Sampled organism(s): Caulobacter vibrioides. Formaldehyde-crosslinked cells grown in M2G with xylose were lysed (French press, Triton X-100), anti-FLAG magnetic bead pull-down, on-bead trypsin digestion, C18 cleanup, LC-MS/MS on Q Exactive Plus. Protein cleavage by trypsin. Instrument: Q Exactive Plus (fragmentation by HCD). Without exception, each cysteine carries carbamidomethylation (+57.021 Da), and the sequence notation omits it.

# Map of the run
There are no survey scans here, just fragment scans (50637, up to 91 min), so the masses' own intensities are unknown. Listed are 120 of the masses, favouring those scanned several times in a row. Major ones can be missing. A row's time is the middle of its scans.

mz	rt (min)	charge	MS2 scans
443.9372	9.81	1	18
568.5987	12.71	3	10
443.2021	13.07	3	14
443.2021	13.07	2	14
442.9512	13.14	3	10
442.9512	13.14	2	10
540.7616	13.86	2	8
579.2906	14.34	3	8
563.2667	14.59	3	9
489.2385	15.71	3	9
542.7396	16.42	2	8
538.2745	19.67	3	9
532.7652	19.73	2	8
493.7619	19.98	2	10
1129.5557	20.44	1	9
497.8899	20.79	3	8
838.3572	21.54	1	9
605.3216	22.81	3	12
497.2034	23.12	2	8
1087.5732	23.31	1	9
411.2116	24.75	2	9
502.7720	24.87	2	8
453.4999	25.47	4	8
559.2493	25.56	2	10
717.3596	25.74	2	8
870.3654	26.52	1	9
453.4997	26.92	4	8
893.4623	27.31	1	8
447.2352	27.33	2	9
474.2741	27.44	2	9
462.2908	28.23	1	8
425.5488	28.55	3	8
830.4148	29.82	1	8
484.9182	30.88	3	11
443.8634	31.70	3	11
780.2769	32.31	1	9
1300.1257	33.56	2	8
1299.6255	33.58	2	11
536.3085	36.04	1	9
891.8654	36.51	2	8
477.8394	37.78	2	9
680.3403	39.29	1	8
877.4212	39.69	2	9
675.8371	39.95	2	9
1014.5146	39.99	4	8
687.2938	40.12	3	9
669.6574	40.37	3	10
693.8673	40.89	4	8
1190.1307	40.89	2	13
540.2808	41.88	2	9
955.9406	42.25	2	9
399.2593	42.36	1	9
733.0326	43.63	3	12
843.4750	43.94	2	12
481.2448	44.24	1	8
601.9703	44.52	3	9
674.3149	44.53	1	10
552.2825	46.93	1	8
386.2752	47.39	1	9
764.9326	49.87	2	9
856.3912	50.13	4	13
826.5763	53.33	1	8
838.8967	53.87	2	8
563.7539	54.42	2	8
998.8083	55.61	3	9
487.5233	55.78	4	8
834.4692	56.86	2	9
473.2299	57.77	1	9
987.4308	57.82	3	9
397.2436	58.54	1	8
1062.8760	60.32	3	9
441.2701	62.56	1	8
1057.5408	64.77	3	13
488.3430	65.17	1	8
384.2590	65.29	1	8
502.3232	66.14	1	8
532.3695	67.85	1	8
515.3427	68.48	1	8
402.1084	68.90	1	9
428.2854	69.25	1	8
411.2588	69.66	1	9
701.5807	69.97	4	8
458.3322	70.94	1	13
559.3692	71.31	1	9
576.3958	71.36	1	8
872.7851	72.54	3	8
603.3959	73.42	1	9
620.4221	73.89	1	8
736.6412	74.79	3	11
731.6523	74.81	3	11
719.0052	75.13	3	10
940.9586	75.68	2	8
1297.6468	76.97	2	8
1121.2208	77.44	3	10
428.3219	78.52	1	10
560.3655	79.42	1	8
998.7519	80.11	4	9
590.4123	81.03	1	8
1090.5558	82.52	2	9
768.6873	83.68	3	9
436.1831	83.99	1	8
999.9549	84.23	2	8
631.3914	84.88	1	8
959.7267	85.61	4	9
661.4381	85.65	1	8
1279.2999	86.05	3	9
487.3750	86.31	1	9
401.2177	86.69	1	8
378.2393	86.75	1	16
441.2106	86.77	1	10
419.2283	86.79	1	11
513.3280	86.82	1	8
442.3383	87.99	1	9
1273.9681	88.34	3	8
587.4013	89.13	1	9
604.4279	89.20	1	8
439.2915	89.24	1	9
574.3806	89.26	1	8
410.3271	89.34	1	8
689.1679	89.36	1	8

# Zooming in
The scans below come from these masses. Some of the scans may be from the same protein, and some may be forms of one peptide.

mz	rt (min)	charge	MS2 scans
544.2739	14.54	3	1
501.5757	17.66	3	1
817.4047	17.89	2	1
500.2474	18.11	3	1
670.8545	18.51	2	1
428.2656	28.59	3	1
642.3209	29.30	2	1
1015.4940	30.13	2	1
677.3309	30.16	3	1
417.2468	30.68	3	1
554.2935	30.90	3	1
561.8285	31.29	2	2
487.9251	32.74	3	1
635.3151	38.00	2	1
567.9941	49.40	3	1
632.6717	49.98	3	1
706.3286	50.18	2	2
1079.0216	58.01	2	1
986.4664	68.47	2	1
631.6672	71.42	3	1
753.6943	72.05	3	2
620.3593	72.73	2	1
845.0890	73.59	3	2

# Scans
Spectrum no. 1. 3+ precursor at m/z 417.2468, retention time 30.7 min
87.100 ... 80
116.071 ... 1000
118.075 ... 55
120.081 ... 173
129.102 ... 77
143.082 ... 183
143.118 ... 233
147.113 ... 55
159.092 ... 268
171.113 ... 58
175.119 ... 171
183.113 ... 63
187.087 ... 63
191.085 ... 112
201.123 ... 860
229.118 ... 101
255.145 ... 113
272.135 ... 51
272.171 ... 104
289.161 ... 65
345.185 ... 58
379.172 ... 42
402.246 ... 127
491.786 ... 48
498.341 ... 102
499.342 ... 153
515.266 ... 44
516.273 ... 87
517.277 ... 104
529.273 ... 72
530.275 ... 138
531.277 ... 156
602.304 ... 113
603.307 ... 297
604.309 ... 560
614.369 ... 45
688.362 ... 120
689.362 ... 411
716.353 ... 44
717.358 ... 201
Possible peptides:
* GLPSGHLTVQLK: 90%
Fragment matches: 129.102 y1-H2O; 143.118 a2; 147.113 y1; 171.113 b2; 491.786 y9^2; 531.277 b6-H2O

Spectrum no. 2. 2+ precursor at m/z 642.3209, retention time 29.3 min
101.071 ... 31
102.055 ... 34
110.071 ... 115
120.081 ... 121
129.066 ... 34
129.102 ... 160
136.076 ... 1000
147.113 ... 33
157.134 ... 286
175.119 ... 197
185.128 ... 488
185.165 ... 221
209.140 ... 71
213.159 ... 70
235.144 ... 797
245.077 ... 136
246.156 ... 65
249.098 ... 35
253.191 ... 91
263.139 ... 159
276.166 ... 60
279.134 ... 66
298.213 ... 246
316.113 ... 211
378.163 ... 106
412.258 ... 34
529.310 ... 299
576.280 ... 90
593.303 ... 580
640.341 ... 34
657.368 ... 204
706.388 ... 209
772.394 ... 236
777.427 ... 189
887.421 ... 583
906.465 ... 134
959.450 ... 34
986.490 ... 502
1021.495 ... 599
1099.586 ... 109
Possible peptides:
* YVDEALPSYAR: 90%
Fragment matches: 102.055 immonium E; 136.076 immonium Y; 157.134 internal AL-CO; 175.119 y1; 185.128 internal AL; 235.144 a2; 245.077 internal DE; 246.156 y2; 263.139 b2; 316.113 internal DEA; 378.163 b3; 576.280 y5-NH3; 593.303 y5; 706.388 y6; 777.427 y7; 906.465 y8; 1021.495 y9

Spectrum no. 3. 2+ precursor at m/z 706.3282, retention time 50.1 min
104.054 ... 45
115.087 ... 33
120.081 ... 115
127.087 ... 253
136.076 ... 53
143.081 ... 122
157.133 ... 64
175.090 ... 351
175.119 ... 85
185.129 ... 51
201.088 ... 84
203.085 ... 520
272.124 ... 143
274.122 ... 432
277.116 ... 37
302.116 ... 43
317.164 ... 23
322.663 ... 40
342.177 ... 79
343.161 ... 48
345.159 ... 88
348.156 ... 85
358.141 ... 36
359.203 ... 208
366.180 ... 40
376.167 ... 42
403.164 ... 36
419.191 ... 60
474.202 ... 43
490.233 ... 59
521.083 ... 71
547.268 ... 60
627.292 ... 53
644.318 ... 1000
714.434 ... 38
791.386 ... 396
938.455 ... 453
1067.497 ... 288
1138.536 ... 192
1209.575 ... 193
Possible peptides:
* AMAAEFFPGMPSR: 99%
Fragment matches: 104.054 immonium M; 115.087 internal AA-CO; 120.081 immonium F; 143.081 internal AA; 175.090 a2; 175.119 y1; 201.088 internal AE; 203.085 b2; 272.124 internal AAE; 274.122 b3; 277.116 internal EF; 317.164 a4; 322.663 y6^2; 342.177 y3-NH3; 345.159 b4; 348.156 internal AEF; 359.203 y3; 403.164 internal MAAE; 419.191 internal AAEF; 474.202 b5; 547.268 y5; 627.292 y6-NH3; 644.318 y6; 791.386 y7; 938.455 y8; 1067.497 y9; 1138.536 y10; 1209.575 y11

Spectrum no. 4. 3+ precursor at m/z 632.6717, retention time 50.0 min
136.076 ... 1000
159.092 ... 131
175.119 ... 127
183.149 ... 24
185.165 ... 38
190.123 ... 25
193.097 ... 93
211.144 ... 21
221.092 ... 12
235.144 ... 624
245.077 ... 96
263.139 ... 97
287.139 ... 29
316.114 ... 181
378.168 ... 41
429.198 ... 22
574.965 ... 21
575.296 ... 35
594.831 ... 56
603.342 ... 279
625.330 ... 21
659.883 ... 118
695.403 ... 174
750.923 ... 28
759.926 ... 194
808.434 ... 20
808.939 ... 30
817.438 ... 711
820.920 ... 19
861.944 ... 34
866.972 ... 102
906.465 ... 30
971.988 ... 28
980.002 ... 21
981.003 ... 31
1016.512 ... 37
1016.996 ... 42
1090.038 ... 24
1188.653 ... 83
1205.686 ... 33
Compared with scan 2, this peptide measures about 612.37 Da heavier. Recurring here: that scan's b2, b3 and y1. Shifted by that mass: scan 2's y5 to 1205.686 (y10 here).
Possible peptides:
* YVDEALPSYARPLFVR: 90%
Fragment matches: 136.076 immonium Y; 175.119 y1; 183.149 internal LP-CO; 211.144 internal LP; 235.144 a2; 245.077 internal DE; 263.139 b2; 316.114 internal DEA; 378.168 b3; 429.198 internal DEAL; 575.296 internal PSYAR; 594.831 y10-NH3^2; 603.342 y10^2; 659.883 y11^2; 695.403 y12^2; 750.923 y13-H2O^2; 759.926 y13^2; 808.434 y14-H2O^2; 808.939 y14-H2O^2+i; 817.438 y14^2; 866.972 y15^2; 1188.653 y10-NH3; 1205.686 y10

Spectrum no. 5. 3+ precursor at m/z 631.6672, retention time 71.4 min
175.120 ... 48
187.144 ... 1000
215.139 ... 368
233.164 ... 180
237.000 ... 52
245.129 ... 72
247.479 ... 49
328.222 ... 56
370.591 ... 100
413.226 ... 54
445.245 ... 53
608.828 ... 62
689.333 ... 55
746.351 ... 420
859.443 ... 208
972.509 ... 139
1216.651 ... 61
Possible peptides:
* TILFDSPFLLGFEHTR: 99%
Fragment matches: 175.120 y1; 187.144 a2; 215.139 b2; 245.129 internal PF; 328.222 b3; 413.226 y3; 445.245 internal SPFL; 608.828 y10^2; 689.333 y5; 746.351 y6; 859.443 y7; 972.509 y8; 1216.651 y10

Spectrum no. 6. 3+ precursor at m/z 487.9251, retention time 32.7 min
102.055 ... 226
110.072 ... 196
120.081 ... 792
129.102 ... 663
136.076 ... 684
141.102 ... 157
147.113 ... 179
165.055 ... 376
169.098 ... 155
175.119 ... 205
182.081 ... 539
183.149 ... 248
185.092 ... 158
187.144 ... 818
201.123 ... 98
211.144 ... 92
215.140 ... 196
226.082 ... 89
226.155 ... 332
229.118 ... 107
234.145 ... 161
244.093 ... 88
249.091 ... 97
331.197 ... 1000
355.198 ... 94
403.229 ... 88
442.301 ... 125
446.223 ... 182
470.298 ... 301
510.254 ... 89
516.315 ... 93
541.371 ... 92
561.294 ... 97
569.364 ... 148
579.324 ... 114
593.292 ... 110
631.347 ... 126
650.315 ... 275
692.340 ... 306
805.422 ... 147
Possible peptides:
* KIDLVNEGFDPSK: 99%
Fragment matches: 102.055 immonium E; 120.081 immonium F; 129.102 y1-H2O; 147.113 y1; 234.145 y2; 331.197 y3; 442.301 a4; 446.223 y4; 470.298 b4; 541.371 a5; 569.364 b5; 593.292 y5; 650.315 y6

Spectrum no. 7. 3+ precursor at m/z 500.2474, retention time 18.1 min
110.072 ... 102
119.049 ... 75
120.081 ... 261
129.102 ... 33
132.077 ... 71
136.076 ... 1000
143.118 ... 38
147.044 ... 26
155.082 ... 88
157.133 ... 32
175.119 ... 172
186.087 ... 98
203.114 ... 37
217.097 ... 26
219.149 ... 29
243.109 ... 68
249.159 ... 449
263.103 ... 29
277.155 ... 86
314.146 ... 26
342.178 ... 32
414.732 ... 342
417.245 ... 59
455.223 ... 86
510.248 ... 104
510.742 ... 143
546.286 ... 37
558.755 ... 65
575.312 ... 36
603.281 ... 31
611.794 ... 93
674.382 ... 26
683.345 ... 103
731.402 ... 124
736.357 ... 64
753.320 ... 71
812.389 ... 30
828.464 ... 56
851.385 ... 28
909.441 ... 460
Possible peptides:
* YLANQPEHELER: 99%
Fragment matches: 110.072 immonium H; 136.076 immonium Y; 175.119 y1; 186.087 internal AN; 243.109 internal NQ; 249.159 a2; 277.155 b2; 314.146 internal ANQ; 342.178 y5^2; 417.245 y3; 455.223 y7^2; 510.248 y8-H2O^2; 510.742 y8-NH3^2; 546.286 y4; 603.281 y10-NH3^2; 611.794 y10^2; 683.345 y5; 812.389 y6; 909.441 y7

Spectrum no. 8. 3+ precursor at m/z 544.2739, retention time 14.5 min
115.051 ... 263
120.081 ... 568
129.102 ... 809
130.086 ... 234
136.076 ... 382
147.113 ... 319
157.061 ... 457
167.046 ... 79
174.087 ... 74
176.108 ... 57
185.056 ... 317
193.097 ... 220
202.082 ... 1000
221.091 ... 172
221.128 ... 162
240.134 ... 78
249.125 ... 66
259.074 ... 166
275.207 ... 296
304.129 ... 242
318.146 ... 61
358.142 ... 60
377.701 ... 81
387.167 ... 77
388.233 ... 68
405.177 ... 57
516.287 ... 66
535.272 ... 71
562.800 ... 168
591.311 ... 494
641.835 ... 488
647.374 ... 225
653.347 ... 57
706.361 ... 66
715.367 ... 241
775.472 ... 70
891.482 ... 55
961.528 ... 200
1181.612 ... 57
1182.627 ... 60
Possible peptides:
* SNFTGYADKAATEKK: 99%
Fragment matches: 120.081 immonium F; 129.102 y1-H2O; 130.086 y1-NH3; 136.076 immonium Y; 147.113 y1; 174.087 a2; 185.056 b2-NH3; 193.097 internal GY-CO; 202.082 b2; 221.091 internal GY; 221.128 internal FT-CO; 249.125 internal FT; 275.207 y2; 388.233 y7^2; 562.800 y10^2; 591.311 y11^2; 641.835 y12^2; 647.374 y6; 706.361 y13-H2O^2; 715.367 y13^2; 775.472 y7; 961.528 y9; 1181.612 y11

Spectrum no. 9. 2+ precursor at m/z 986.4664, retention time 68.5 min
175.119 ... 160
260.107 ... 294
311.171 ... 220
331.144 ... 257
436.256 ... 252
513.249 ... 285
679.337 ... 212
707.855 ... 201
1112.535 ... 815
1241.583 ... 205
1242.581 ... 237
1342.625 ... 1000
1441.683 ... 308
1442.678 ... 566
Possible peptides:
* AGMASLVTEGDFDLEAFAK: 90%
Fragment matches: 260.107 b3; 331.144 b4; 436.256 y4; 513.249 b6-H2O; 1112.535 y10; 1241.583 y11; 1242.581 y11+i; 1342.625 y12; 1441.683 y13

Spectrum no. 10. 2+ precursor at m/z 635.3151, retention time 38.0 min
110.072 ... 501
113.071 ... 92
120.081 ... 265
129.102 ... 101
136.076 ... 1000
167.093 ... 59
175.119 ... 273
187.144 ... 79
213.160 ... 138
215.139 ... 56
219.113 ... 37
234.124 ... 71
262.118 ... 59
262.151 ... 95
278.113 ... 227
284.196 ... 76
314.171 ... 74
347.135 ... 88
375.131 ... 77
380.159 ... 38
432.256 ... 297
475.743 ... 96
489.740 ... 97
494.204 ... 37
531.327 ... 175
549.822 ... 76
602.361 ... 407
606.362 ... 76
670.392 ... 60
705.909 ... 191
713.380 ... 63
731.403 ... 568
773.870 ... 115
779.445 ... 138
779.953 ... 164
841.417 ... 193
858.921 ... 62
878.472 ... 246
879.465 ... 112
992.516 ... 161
Possible peptides:
* GGYNFEAVGLSR: 99%
Fragment matches: 120.081 immonium F; 136.076 immonium Y; 175.119 y1; 234.124 internal NF-CO; 262.118 internal NF; 262.151 y2; 278.113 b3; 375.131 b4-NH3; 432.256 y4; 531.327 y5; 602.361 y6; 731.403 y7; 878.472 y8; 992.516 y9

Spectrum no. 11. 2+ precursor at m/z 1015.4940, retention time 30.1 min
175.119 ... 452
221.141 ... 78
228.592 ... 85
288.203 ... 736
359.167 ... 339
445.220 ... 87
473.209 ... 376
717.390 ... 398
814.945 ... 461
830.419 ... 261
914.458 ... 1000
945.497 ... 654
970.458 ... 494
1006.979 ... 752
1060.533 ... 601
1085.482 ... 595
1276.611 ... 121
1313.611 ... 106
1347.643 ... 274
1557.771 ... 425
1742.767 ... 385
Possible peptides:
* SDRNPIATDDVESVNEIR: 99%
Fragment matches: 175.119 y1; 288.203 y2; 359.167 b3; 473.209 b4; 717.390 y6; 914.458 y16^2; 945.497 y8; 970.458 b9; 1006.979 prec-NH3^2; 1060.533 y9; 1085.482 b10; 1276.611 y11; 1313.611 b12; 1347.643 y12; 1557.771 y14; 1742.767 b16

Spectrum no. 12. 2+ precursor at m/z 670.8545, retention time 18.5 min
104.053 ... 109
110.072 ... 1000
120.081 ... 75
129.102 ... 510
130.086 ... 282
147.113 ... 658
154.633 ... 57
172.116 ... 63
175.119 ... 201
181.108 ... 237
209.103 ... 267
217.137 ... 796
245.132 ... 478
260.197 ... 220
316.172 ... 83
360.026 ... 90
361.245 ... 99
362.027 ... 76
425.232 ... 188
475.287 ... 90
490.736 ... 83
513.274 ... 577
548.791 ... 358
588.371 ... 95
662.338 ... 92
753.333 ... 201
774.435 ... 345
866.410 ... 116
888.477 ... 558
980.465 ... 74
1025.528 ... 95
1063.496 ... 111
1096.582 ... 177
Possible peptides:
* MLAHNGEINTIK: 99%
Fragment matches: 104.053 immonium M; 110.072 immonium H; 129.102 y1-H2O; 130.086 y1-NH3; 147.113 y1; 181.108 internal AH-CO; 209.103 internal AH; 217.137 a2; 245.132 b2; 260.197 y2; 316.172 b3; 361.245 y3; 475.287 y4; 490.736 b9^2; 513.274 y9^2; 548.791 y10^2; 588.371 y5; 662.338 prec-NH3^2; 753.333 b7; 774.435 y7; 866.410 b8; 888.477 y8; 980.465 b9; 1025.528 y9; 1063.496 b10-H2O; 1096.582 y10

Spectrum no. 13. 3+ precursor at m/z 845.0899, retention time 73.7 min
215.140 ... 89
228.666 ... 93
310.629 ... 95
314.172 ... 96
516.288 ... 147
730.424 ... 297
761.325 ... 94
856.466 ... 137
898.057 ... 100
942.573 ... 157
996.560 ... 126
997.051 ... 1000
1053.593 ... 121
Possible peptides:
* YAGGPWEMGLSEANQVLTLNNLR: 60%
* another sequence or form: 40%
Fragment matches: 516.288 y4; 730.424 y6; 761.325 b7; 942.573 y8; 1053.593 y9-NH3

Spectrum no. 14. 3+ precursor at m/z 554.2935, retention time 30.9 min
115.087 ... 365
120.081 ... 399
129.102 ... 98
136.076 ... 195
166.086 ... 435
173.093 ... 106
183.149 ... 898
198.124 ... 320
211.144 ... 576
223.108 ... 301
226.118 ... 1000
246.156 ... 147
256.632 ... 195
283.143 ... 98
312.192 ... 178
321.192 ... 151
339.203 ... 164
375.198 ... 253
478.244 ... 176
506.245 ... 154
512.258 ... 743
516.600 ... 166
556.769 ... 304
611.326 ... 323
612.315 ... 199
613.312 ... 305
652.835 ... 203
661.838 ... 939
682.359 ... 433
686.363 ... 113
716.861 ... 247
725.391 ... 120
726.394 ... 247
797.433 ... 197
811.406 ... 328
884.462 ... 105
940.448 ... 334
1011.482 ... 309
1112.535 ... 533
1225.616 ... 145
Possible peptides:
* LPQPLTAEEAVHERA: 99%
Fragment matches: 173.093 internal TA; 183.149 a2; 198.124 internal PQ-CO; 211.144 b2; 226.118 internal PQ; 246.156 y2; 256.632 y4^2; 312.192 internal PLT; 321.192 b3-H2O; 339.203 b3; 375.198 y3; 506.245 y9^2; 512.258 y4; 516.600 y14^3; 556.769 y10^2; 611.326 y5; 613.312 y11^2; 652.835 y12-H2O^2; 661.838 y12^2; 682.359 y6; 716.861 y13-H2O^2; 811.406 y7; 940.448 y8; 1011.482 y9; 1112.535 y10; 1225.616 y11

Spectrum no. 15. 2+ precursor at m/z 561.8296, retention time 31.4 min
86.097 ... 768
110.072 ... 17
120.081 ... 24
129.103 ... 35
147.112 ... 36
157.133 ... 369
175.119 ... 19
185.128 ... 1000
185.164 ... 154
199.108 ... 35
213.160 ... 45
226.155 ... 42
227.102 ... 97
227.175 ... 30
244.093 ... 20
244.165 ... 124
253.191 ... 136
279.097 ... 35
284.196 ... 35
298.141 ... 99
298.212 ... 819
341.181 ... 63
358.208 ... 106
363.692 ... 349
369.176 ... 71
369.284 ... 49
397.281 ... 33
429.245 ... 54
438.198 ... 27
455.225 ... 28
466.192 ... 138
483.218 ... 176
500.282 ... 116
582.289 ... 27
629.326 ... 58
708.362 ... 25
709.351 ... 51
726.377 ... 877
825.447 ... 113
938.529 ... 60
Possible peptides:
* ALLVPEAANPK: 99%
Fragment matches: 86.097 immonium L/I; 129.103 y1-H2O; 147.112 y1; 157.133 a2; 185.128 b2; 185.164 internal LV-CO; 199.108 internal PE-CO; 213.160 internal LV; 226.155 y2-H2O; 227.102 internal PE; 227.175 internal LL; 244.165 y2; 298.141 internal PEA; 298.212 b3; 341.181 y3-NH3; 358.208 y3; 363.692 y7^2; 369.176 internal PEAA; 369.284 a4; 397.281 b4; 429.245 y4; 483.218 internal PEAAN; 500.282 y5; 629.326 y6; 708.362 y7-H2O; 709.351 y7-NH3; 726.377 y7; 825.447 y8; 938.529 y9

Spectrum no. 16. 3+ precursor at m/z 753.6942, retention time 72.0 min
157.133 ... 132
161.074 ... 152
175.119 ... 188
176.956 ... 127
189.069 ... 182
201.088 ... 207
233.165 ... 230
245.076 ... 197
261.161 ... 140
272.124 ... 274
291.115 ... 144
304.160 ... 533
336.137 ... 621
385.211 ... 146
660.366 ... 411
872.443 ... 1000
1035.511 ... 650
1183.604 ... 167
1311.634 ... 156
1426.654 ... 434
Possible peptides:
* GMFLAEAIDEFYPDLKDER: 99%
Fragment matches: 161.074 a2; 175.119 y1; 189.069 b2; 201.088 internal AE; 233.165 internal FL-CO; 245.076 internal DE; 261.161 internal FL; 272.124 internal AEA; 304.160 y2; 336.137 b3; 660.366 y5; 872.443 y7; 1035.511 y8; 1311.634 y10; 1426.654 y11

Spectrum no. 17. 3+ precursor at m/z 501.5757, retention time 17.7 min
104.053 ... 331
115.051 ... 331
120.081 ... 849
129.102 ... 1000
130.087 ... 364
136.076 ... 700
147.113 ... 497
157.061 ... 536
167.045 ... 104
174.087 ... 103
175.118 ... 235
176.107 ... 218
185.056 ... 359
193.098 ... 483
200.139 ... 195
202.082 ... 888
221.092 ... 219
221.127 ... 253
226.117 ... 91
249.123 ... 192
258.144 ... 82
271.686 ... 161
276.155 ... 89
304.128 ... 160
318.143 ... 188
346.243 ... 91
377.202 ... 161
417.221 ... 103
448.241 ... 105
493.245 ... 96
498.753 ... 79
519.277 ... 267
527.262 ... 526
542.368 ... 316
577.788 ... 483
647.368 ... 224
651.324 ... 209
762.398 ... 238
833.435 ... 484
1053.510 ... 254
Compared with scan 8, the neutral mass is about 128.09 Da lighter. Recurring here: that scan's b2 and y1. Shifted by that mass, divided by the ion's charge: scan 8's y6 to 519.277 (y5 here), y7 to 647.368 (y6 here), y9 to 833.435 (y8 here), y10^2 to 498.753 (y9^2 here), y11 to 1053.510 (y10 here).
Possible peptides:
* SNFTGYADKAATEK: 99%
Fragment matches: 120.081 immonium F; 129.102 y1-H2O; 130.087 y1-NH3; 136.076 immonium Y; 147.113 y1; 174.087 a2; 185.056 b2-NH3; 193.098 internal GY-CO; 200.139 internal KA; 202.082 b2; 221.092 internal GY; 221.127 internal FT-CO; 249.123 internal FT; 258.144 y2-H2O; 276.155 y2; 377.202 y3; 417.221 y8^2; 448.241 y4; 498.753 y9^2; 519.277 y5; 527.262 y10^2; 577.788 y11^2; 647.368 y6; 651.324 y12^2; 762.398 y7; 833.435 y8; 1053.510 y10

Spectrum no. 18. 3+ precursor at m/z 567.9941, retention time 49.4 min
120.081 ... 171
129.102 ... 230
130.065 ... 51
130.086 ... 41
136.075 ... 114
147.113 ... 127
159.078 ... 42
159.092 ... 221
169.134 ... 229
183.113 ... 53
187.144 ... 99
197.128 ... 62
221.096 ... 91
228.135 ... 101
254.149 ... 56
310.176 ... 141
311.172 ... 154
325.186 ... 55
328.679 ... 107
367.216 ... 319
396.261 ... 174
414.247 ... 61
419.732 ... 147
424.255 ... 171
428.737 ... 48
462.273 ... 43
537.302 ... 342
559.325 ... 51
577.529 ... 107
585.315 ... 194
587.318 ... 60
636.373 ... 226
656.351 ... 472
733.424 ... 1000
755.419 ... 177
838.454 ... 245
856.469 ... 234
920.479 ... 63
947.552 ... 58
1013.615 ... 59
Possible peptides:
* KAWGAAAVTLPVGGLYK: 99%
Fragment matches: 129.102 y1-H2O; 130.086 y1-NH3; 136.075 immonium Y; 147.113 y1; 159.092 immonium W; 169.134 internal PV-CO; 183.113 b2-NH3; 197.128 internal PV; 228.135 internal GGL; 254.149 internal PVG; 310.176 y2; 311.172 internal PVGG; 328.679 b7^2; 367.216 y7^2; 419.732 b9-H2O^2; 424.255 internal PVGGL; 428.737 b9^2; 462.273 y4-H2O; 537.302 y5; 585.315 b6; 587.318 internal PVGGLY; 636.373 y6; 656.351 b7; 733.424 y7; 755.419 b8; 838.454 b9-H2O; 856.469 b9; 947.552 y9

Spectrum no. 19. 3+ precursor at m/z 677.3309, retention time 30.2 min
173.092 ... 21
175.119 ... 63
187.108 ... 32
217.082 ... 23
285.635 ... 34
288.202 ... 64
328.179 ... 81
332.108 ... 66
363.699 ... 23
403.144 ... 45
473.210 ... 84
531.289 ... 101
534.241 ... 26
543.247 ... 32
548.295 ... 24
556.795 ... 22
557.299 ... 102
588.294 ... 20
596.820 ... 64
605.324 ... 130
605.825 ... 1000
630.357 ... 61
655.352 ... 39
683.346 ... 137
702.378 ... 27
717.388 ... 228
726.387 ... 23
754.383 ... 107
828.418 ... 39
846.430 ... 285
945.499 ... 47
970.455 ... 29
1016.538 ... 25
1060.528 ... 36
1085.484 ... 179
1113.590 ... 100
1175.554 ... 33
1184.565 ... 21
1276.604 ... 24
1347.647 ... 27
Same neutral mass as scan 11, in a different charge state and at about the same time. Recurring here: that scan's b10, y1, y2, y6, y8, y9, y11 and y12.
Possible peptides:
* SDRNPIATDDVESVNEIR: 99%
Fragment matches: 173.092 internal AT; 175.119 y1; 187.108 internal SV; 217.082 internal TD; 285.635 b5^2; 288.202 y2; 332.108 internal TDD; 403.144 internal ATDD; 473.210 b4; 531.289 y4; 534.241 b10-H2O^2; 543.247 b10^2; 630.357 y5; 655.352 a6; 683.346 b6; 717.388 y6; 726.387 a7; 754.383 b7; 828.418 y7-H2O; 846.430 y7; 945.499 y8; 970.455 b9; 1060.528 y9; 1085.484 b10; 1175.554 y10; 1276.604 y11; 1347.647 y12

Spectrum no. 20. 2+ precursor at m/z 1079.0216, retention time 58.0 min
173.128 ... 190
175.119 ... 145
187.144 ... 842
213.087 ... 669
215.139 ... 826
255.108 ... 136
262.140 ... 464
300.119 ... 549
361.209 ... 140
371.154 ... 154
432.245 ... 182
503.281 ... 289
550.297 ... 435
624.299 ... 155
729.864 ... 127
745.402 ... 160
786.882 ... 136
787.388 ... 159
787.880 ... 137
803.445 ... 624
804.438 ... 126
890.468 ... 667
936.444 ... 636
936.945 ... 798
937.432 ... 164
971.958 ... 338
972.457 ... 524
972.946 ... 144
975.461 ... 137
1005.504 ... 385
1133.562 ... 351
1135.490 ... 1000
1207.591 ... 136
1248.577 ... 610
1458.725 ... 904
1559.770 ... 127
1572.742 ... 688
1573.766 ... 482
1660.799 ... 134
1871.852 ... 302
Possible peptides:
* TIAPDSPNLICDDLEAAVDK: 99%
Fragment matches: 187.144 a2; 213.087 internal PD; 215.139 b2; 262.140 y2; 300.119 internal PDS; 361.209 y3; 371.154 internal APDS; 432.245 y4; 503.281 y5; 624.299 internal PDSPNL; 745.402 y7; 786.882 y14^2; 787.388 y14^2+i; 936.444 y17^2; 936.945 y17^2+i; 971.958 y18^2; 972.457 y18^2+i; 975.461 y9; 1135.490 y10; 1248.577 y11; 1572.742 y14; 1871.852 y17

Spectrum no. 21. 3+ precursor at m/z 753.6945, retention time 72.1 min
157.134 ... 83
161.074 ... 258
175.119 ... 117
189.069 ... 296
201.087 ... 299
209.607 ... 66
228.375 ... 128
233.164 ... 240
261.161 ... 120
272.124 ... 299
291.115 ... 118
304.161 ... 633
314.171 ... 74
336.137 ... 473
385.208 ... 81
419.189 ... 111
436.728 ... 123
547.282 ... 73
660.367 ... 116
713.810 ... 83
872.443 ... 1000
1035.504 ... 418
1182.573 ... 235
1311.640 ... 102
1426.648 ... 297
Same precursor as scan 16 and at about the same time. The peaks in common include scan 16's b3, y1, y2, y5, y7, y8, y10 and y11.
Possible peptides:
* GMFLAEAIDEFYPDLKDER: 99%
Fragment matches: 161.074 a2; 175.119 y1; 189.069 b2; 201.087 internal AE; 233.164 internal FL-CO; 261.161 internal FL; 272.124 internal AEA; 304.161 y2; 314.171 internal LAE; 336.137 b3; 385.208 internal LAEA; 419.189 y3; 436.728 y7^2; 547.282 y4; 660.367 y5; 872.443 y7; 1035.504 y8; 1182.573 y9; 1311.640 y10; 1426.648 y11

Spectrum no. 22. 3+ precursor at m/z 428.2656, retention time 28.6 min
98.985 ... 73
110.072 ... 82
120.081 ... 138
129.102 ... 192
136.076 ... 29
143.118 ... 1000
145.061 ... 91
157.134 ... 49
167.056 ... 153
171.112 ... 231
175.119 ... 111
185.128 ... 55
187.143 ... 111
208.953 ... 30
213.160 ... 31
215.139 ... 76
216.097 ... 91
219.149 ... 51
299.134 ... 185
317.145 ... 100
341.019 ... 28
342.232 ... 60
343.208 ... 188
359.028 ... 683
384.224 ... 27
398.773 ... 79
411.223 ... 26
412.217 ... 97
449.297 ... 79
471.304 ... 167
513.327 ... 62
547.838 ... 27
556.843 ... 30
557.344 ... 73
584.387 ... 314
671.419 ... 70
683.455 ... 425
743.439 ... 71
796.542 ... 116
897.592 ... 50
Possible peptides:
* GLSGATIVIKPAR: 99%
Fragment matches: 143.118 a2; 145.061 internal SG; 171.112 b2; 175.119 y1; 187.143 internal TI-CO; 213.160 internal IV; 215.139 internal TI; 216.097 internal SGA; 317.145 internal SGAT; 342.232 y6^2; 343.208 y3; 398.773 y7^2; 449.297 y8^2; 471.304 y4; 513.327 y10^2; 547.838 y11-H2O^2; 556.843 y11^2; 584.387 y5; 683.455 y6; 796.542 y7; 897.592 y8

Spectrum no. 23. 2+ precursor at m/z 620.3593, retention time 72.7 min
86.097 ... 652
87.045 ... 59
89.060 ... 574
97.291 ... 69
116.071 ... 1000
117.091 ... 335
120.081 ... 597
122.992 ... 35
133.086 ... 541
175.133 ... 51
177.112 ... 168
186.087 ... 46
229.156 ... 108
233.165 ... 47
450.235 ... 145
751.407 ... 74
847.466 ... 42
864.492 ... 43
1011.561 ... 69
Possible peptides:
* QGPIAVGQIFLP: 90%
Fragment matches: 86.097 immonium L/I; 116.071 y1; 120.081 immonium F; 186.087 b2; 229.156 y2; 450.235 b5-NH3; 751.407 b8; 847.466 b9-NH3; 864.492 b9; 1011.561 b10

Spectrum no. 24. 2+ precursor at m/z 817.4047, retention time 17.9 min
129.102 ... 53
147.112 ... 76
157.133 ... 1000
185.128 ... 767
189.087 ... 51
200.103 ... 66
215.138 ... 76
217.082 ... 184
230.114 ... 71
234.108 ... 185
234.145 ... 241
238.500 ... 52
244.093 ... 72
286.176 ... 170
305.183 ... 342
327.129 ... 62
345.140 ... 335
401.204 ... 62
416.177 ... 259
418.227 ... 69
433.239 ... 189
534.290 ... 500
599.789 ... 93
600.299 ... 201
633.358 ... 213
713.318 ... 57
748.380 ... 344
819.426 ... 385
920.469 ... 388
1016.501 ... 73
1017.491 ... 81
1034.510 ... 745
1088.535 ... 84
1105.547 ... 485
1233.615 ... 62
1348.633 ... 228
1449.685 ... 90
Possible peptides:
* AITDQANTADVTQASK: 99%
Fragment matches: 129.102 y1-H2O; 147.112 y1; 157.133 a2; 185.128 b2; 189.087 internal TD-CO; 200.103 internal QA; 215.138 internal IT; 217.082 internal TD; 230.114 internal TQ; 234.145 y2; 244.093 internal DQ; 286.176 b3; 305.183 y3; 327.129 internal TDQ-H2O; 345.140 internal TDQ; 401.204 b4; 416.177 internal TDQA; 433.239 y4; 534.290 y5; 600.299 b6; 633.358 y6; 748.380 y7; 819.426 y8; 920.469 y9; 1016.501 y10-H2O; 1017.491 y10-NH3; 1034.510 y10; 1105.547 y11; 1233.615 y12; 1348.633 y13; 1449.685 y14

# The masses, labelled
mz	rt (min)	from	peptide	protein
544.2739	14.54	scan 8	SNFTGYADKAATEKK	Very-long-chain acyl-CoA synthetase (A0A0H3CAI6)
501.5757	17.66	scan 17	SNFTGYADKAATEK	Very-long-chain acyl-CoA synthetase (A0A0H3CAI6)
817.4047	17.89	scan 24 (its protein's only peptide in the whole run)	AITDQANTADVTQASK	hfaD (rests on one peptide)
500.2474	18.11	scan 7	YLANQPEHELER	Very-long-chain acyl-CoA synthetase (A0A0H3CAI6)
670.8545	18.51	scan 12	MLAHNGEINTIK	gltB
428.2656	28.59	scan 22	GLSGATIVIKPAR	gltB
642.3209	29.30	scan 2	YVDEALPSYAR	Very-long-chain acyl-CoA synthetase (A0A0H3CAI6)
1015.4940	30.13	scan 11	SDRNPIATDDVESVNEIR	gltB
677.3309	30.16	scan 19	SDRNPIATDDVESVNEIR	gltB
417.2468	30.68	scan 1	GLPSGHLTVQLK	gltB
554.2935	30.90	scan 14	LPQPLTAEEAVHERA	gltB
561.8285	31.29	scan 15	ALLVPEAANPK	gltB
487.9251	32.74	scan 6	KIDLVNEGFDPSK	Very-long-chain acyl-CoA synthetase (A0A0H3CAI6)
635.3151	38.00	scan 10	GGYNFEAVGLSR	gltB
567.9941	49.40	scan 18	KAWGAAAVTLPVGGLYK	gltB
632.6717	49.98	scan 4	YVDEALPSYARPLFVR	Very-long-chain acyl-CoA synthetase (A0A0H3CAI6)
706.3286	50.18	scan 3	AMAAEFFPGMPSR	gltB
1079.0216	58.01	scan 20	TIAPDSPNLICDDLEAAVDK	Very-long-chain acyl-CoA synthetase (A0A0H3CAI6)
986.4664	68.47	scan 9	AGMASLVTEGDFDLEAFAK	Very-long-chain acyl-CoA synthetase (A0A0H3CAI6)
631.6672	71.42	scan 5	TILFDSPFLLGFEHTR	Small heat shock protein (A0A0H3CE27)
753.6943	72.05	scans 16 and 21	GMFLAEAIDEFYPDLKDER	gltB
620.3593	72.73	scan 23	QGPIAVGQIFLP	gltB
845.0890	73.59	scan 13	YAGGPWEMGLSEANQVLTLNNLR (uncertain)	gltB, if the peptide is right

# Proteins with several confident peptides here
- Scans 1, 3, 10, 11, 12, 14, 15, 16, 18, 19, 21, 22 and 23: 11 peptides of Glutamate synthase [NADPH] large chain (gltB, A0A0H3CDU5). These scans cover residues 97-108, 210-228, 256-267, 325-335, 750-774, 793-809, 862-879, 1287-1298, 1328-1340 and 1494-1508 of its 1508 residues. Scan 13 may belong here too.
- Scans 2, 4, 6, 7, 8, 9, 17 and 20: 8 peptides of Very-long-chain acyl-CoA synthetase (CCNA_02384, A0A0H3CAI6). These scans cover residues 26-45, 296-307, 413-427, 503-537 and 552-564 of its 596 residues.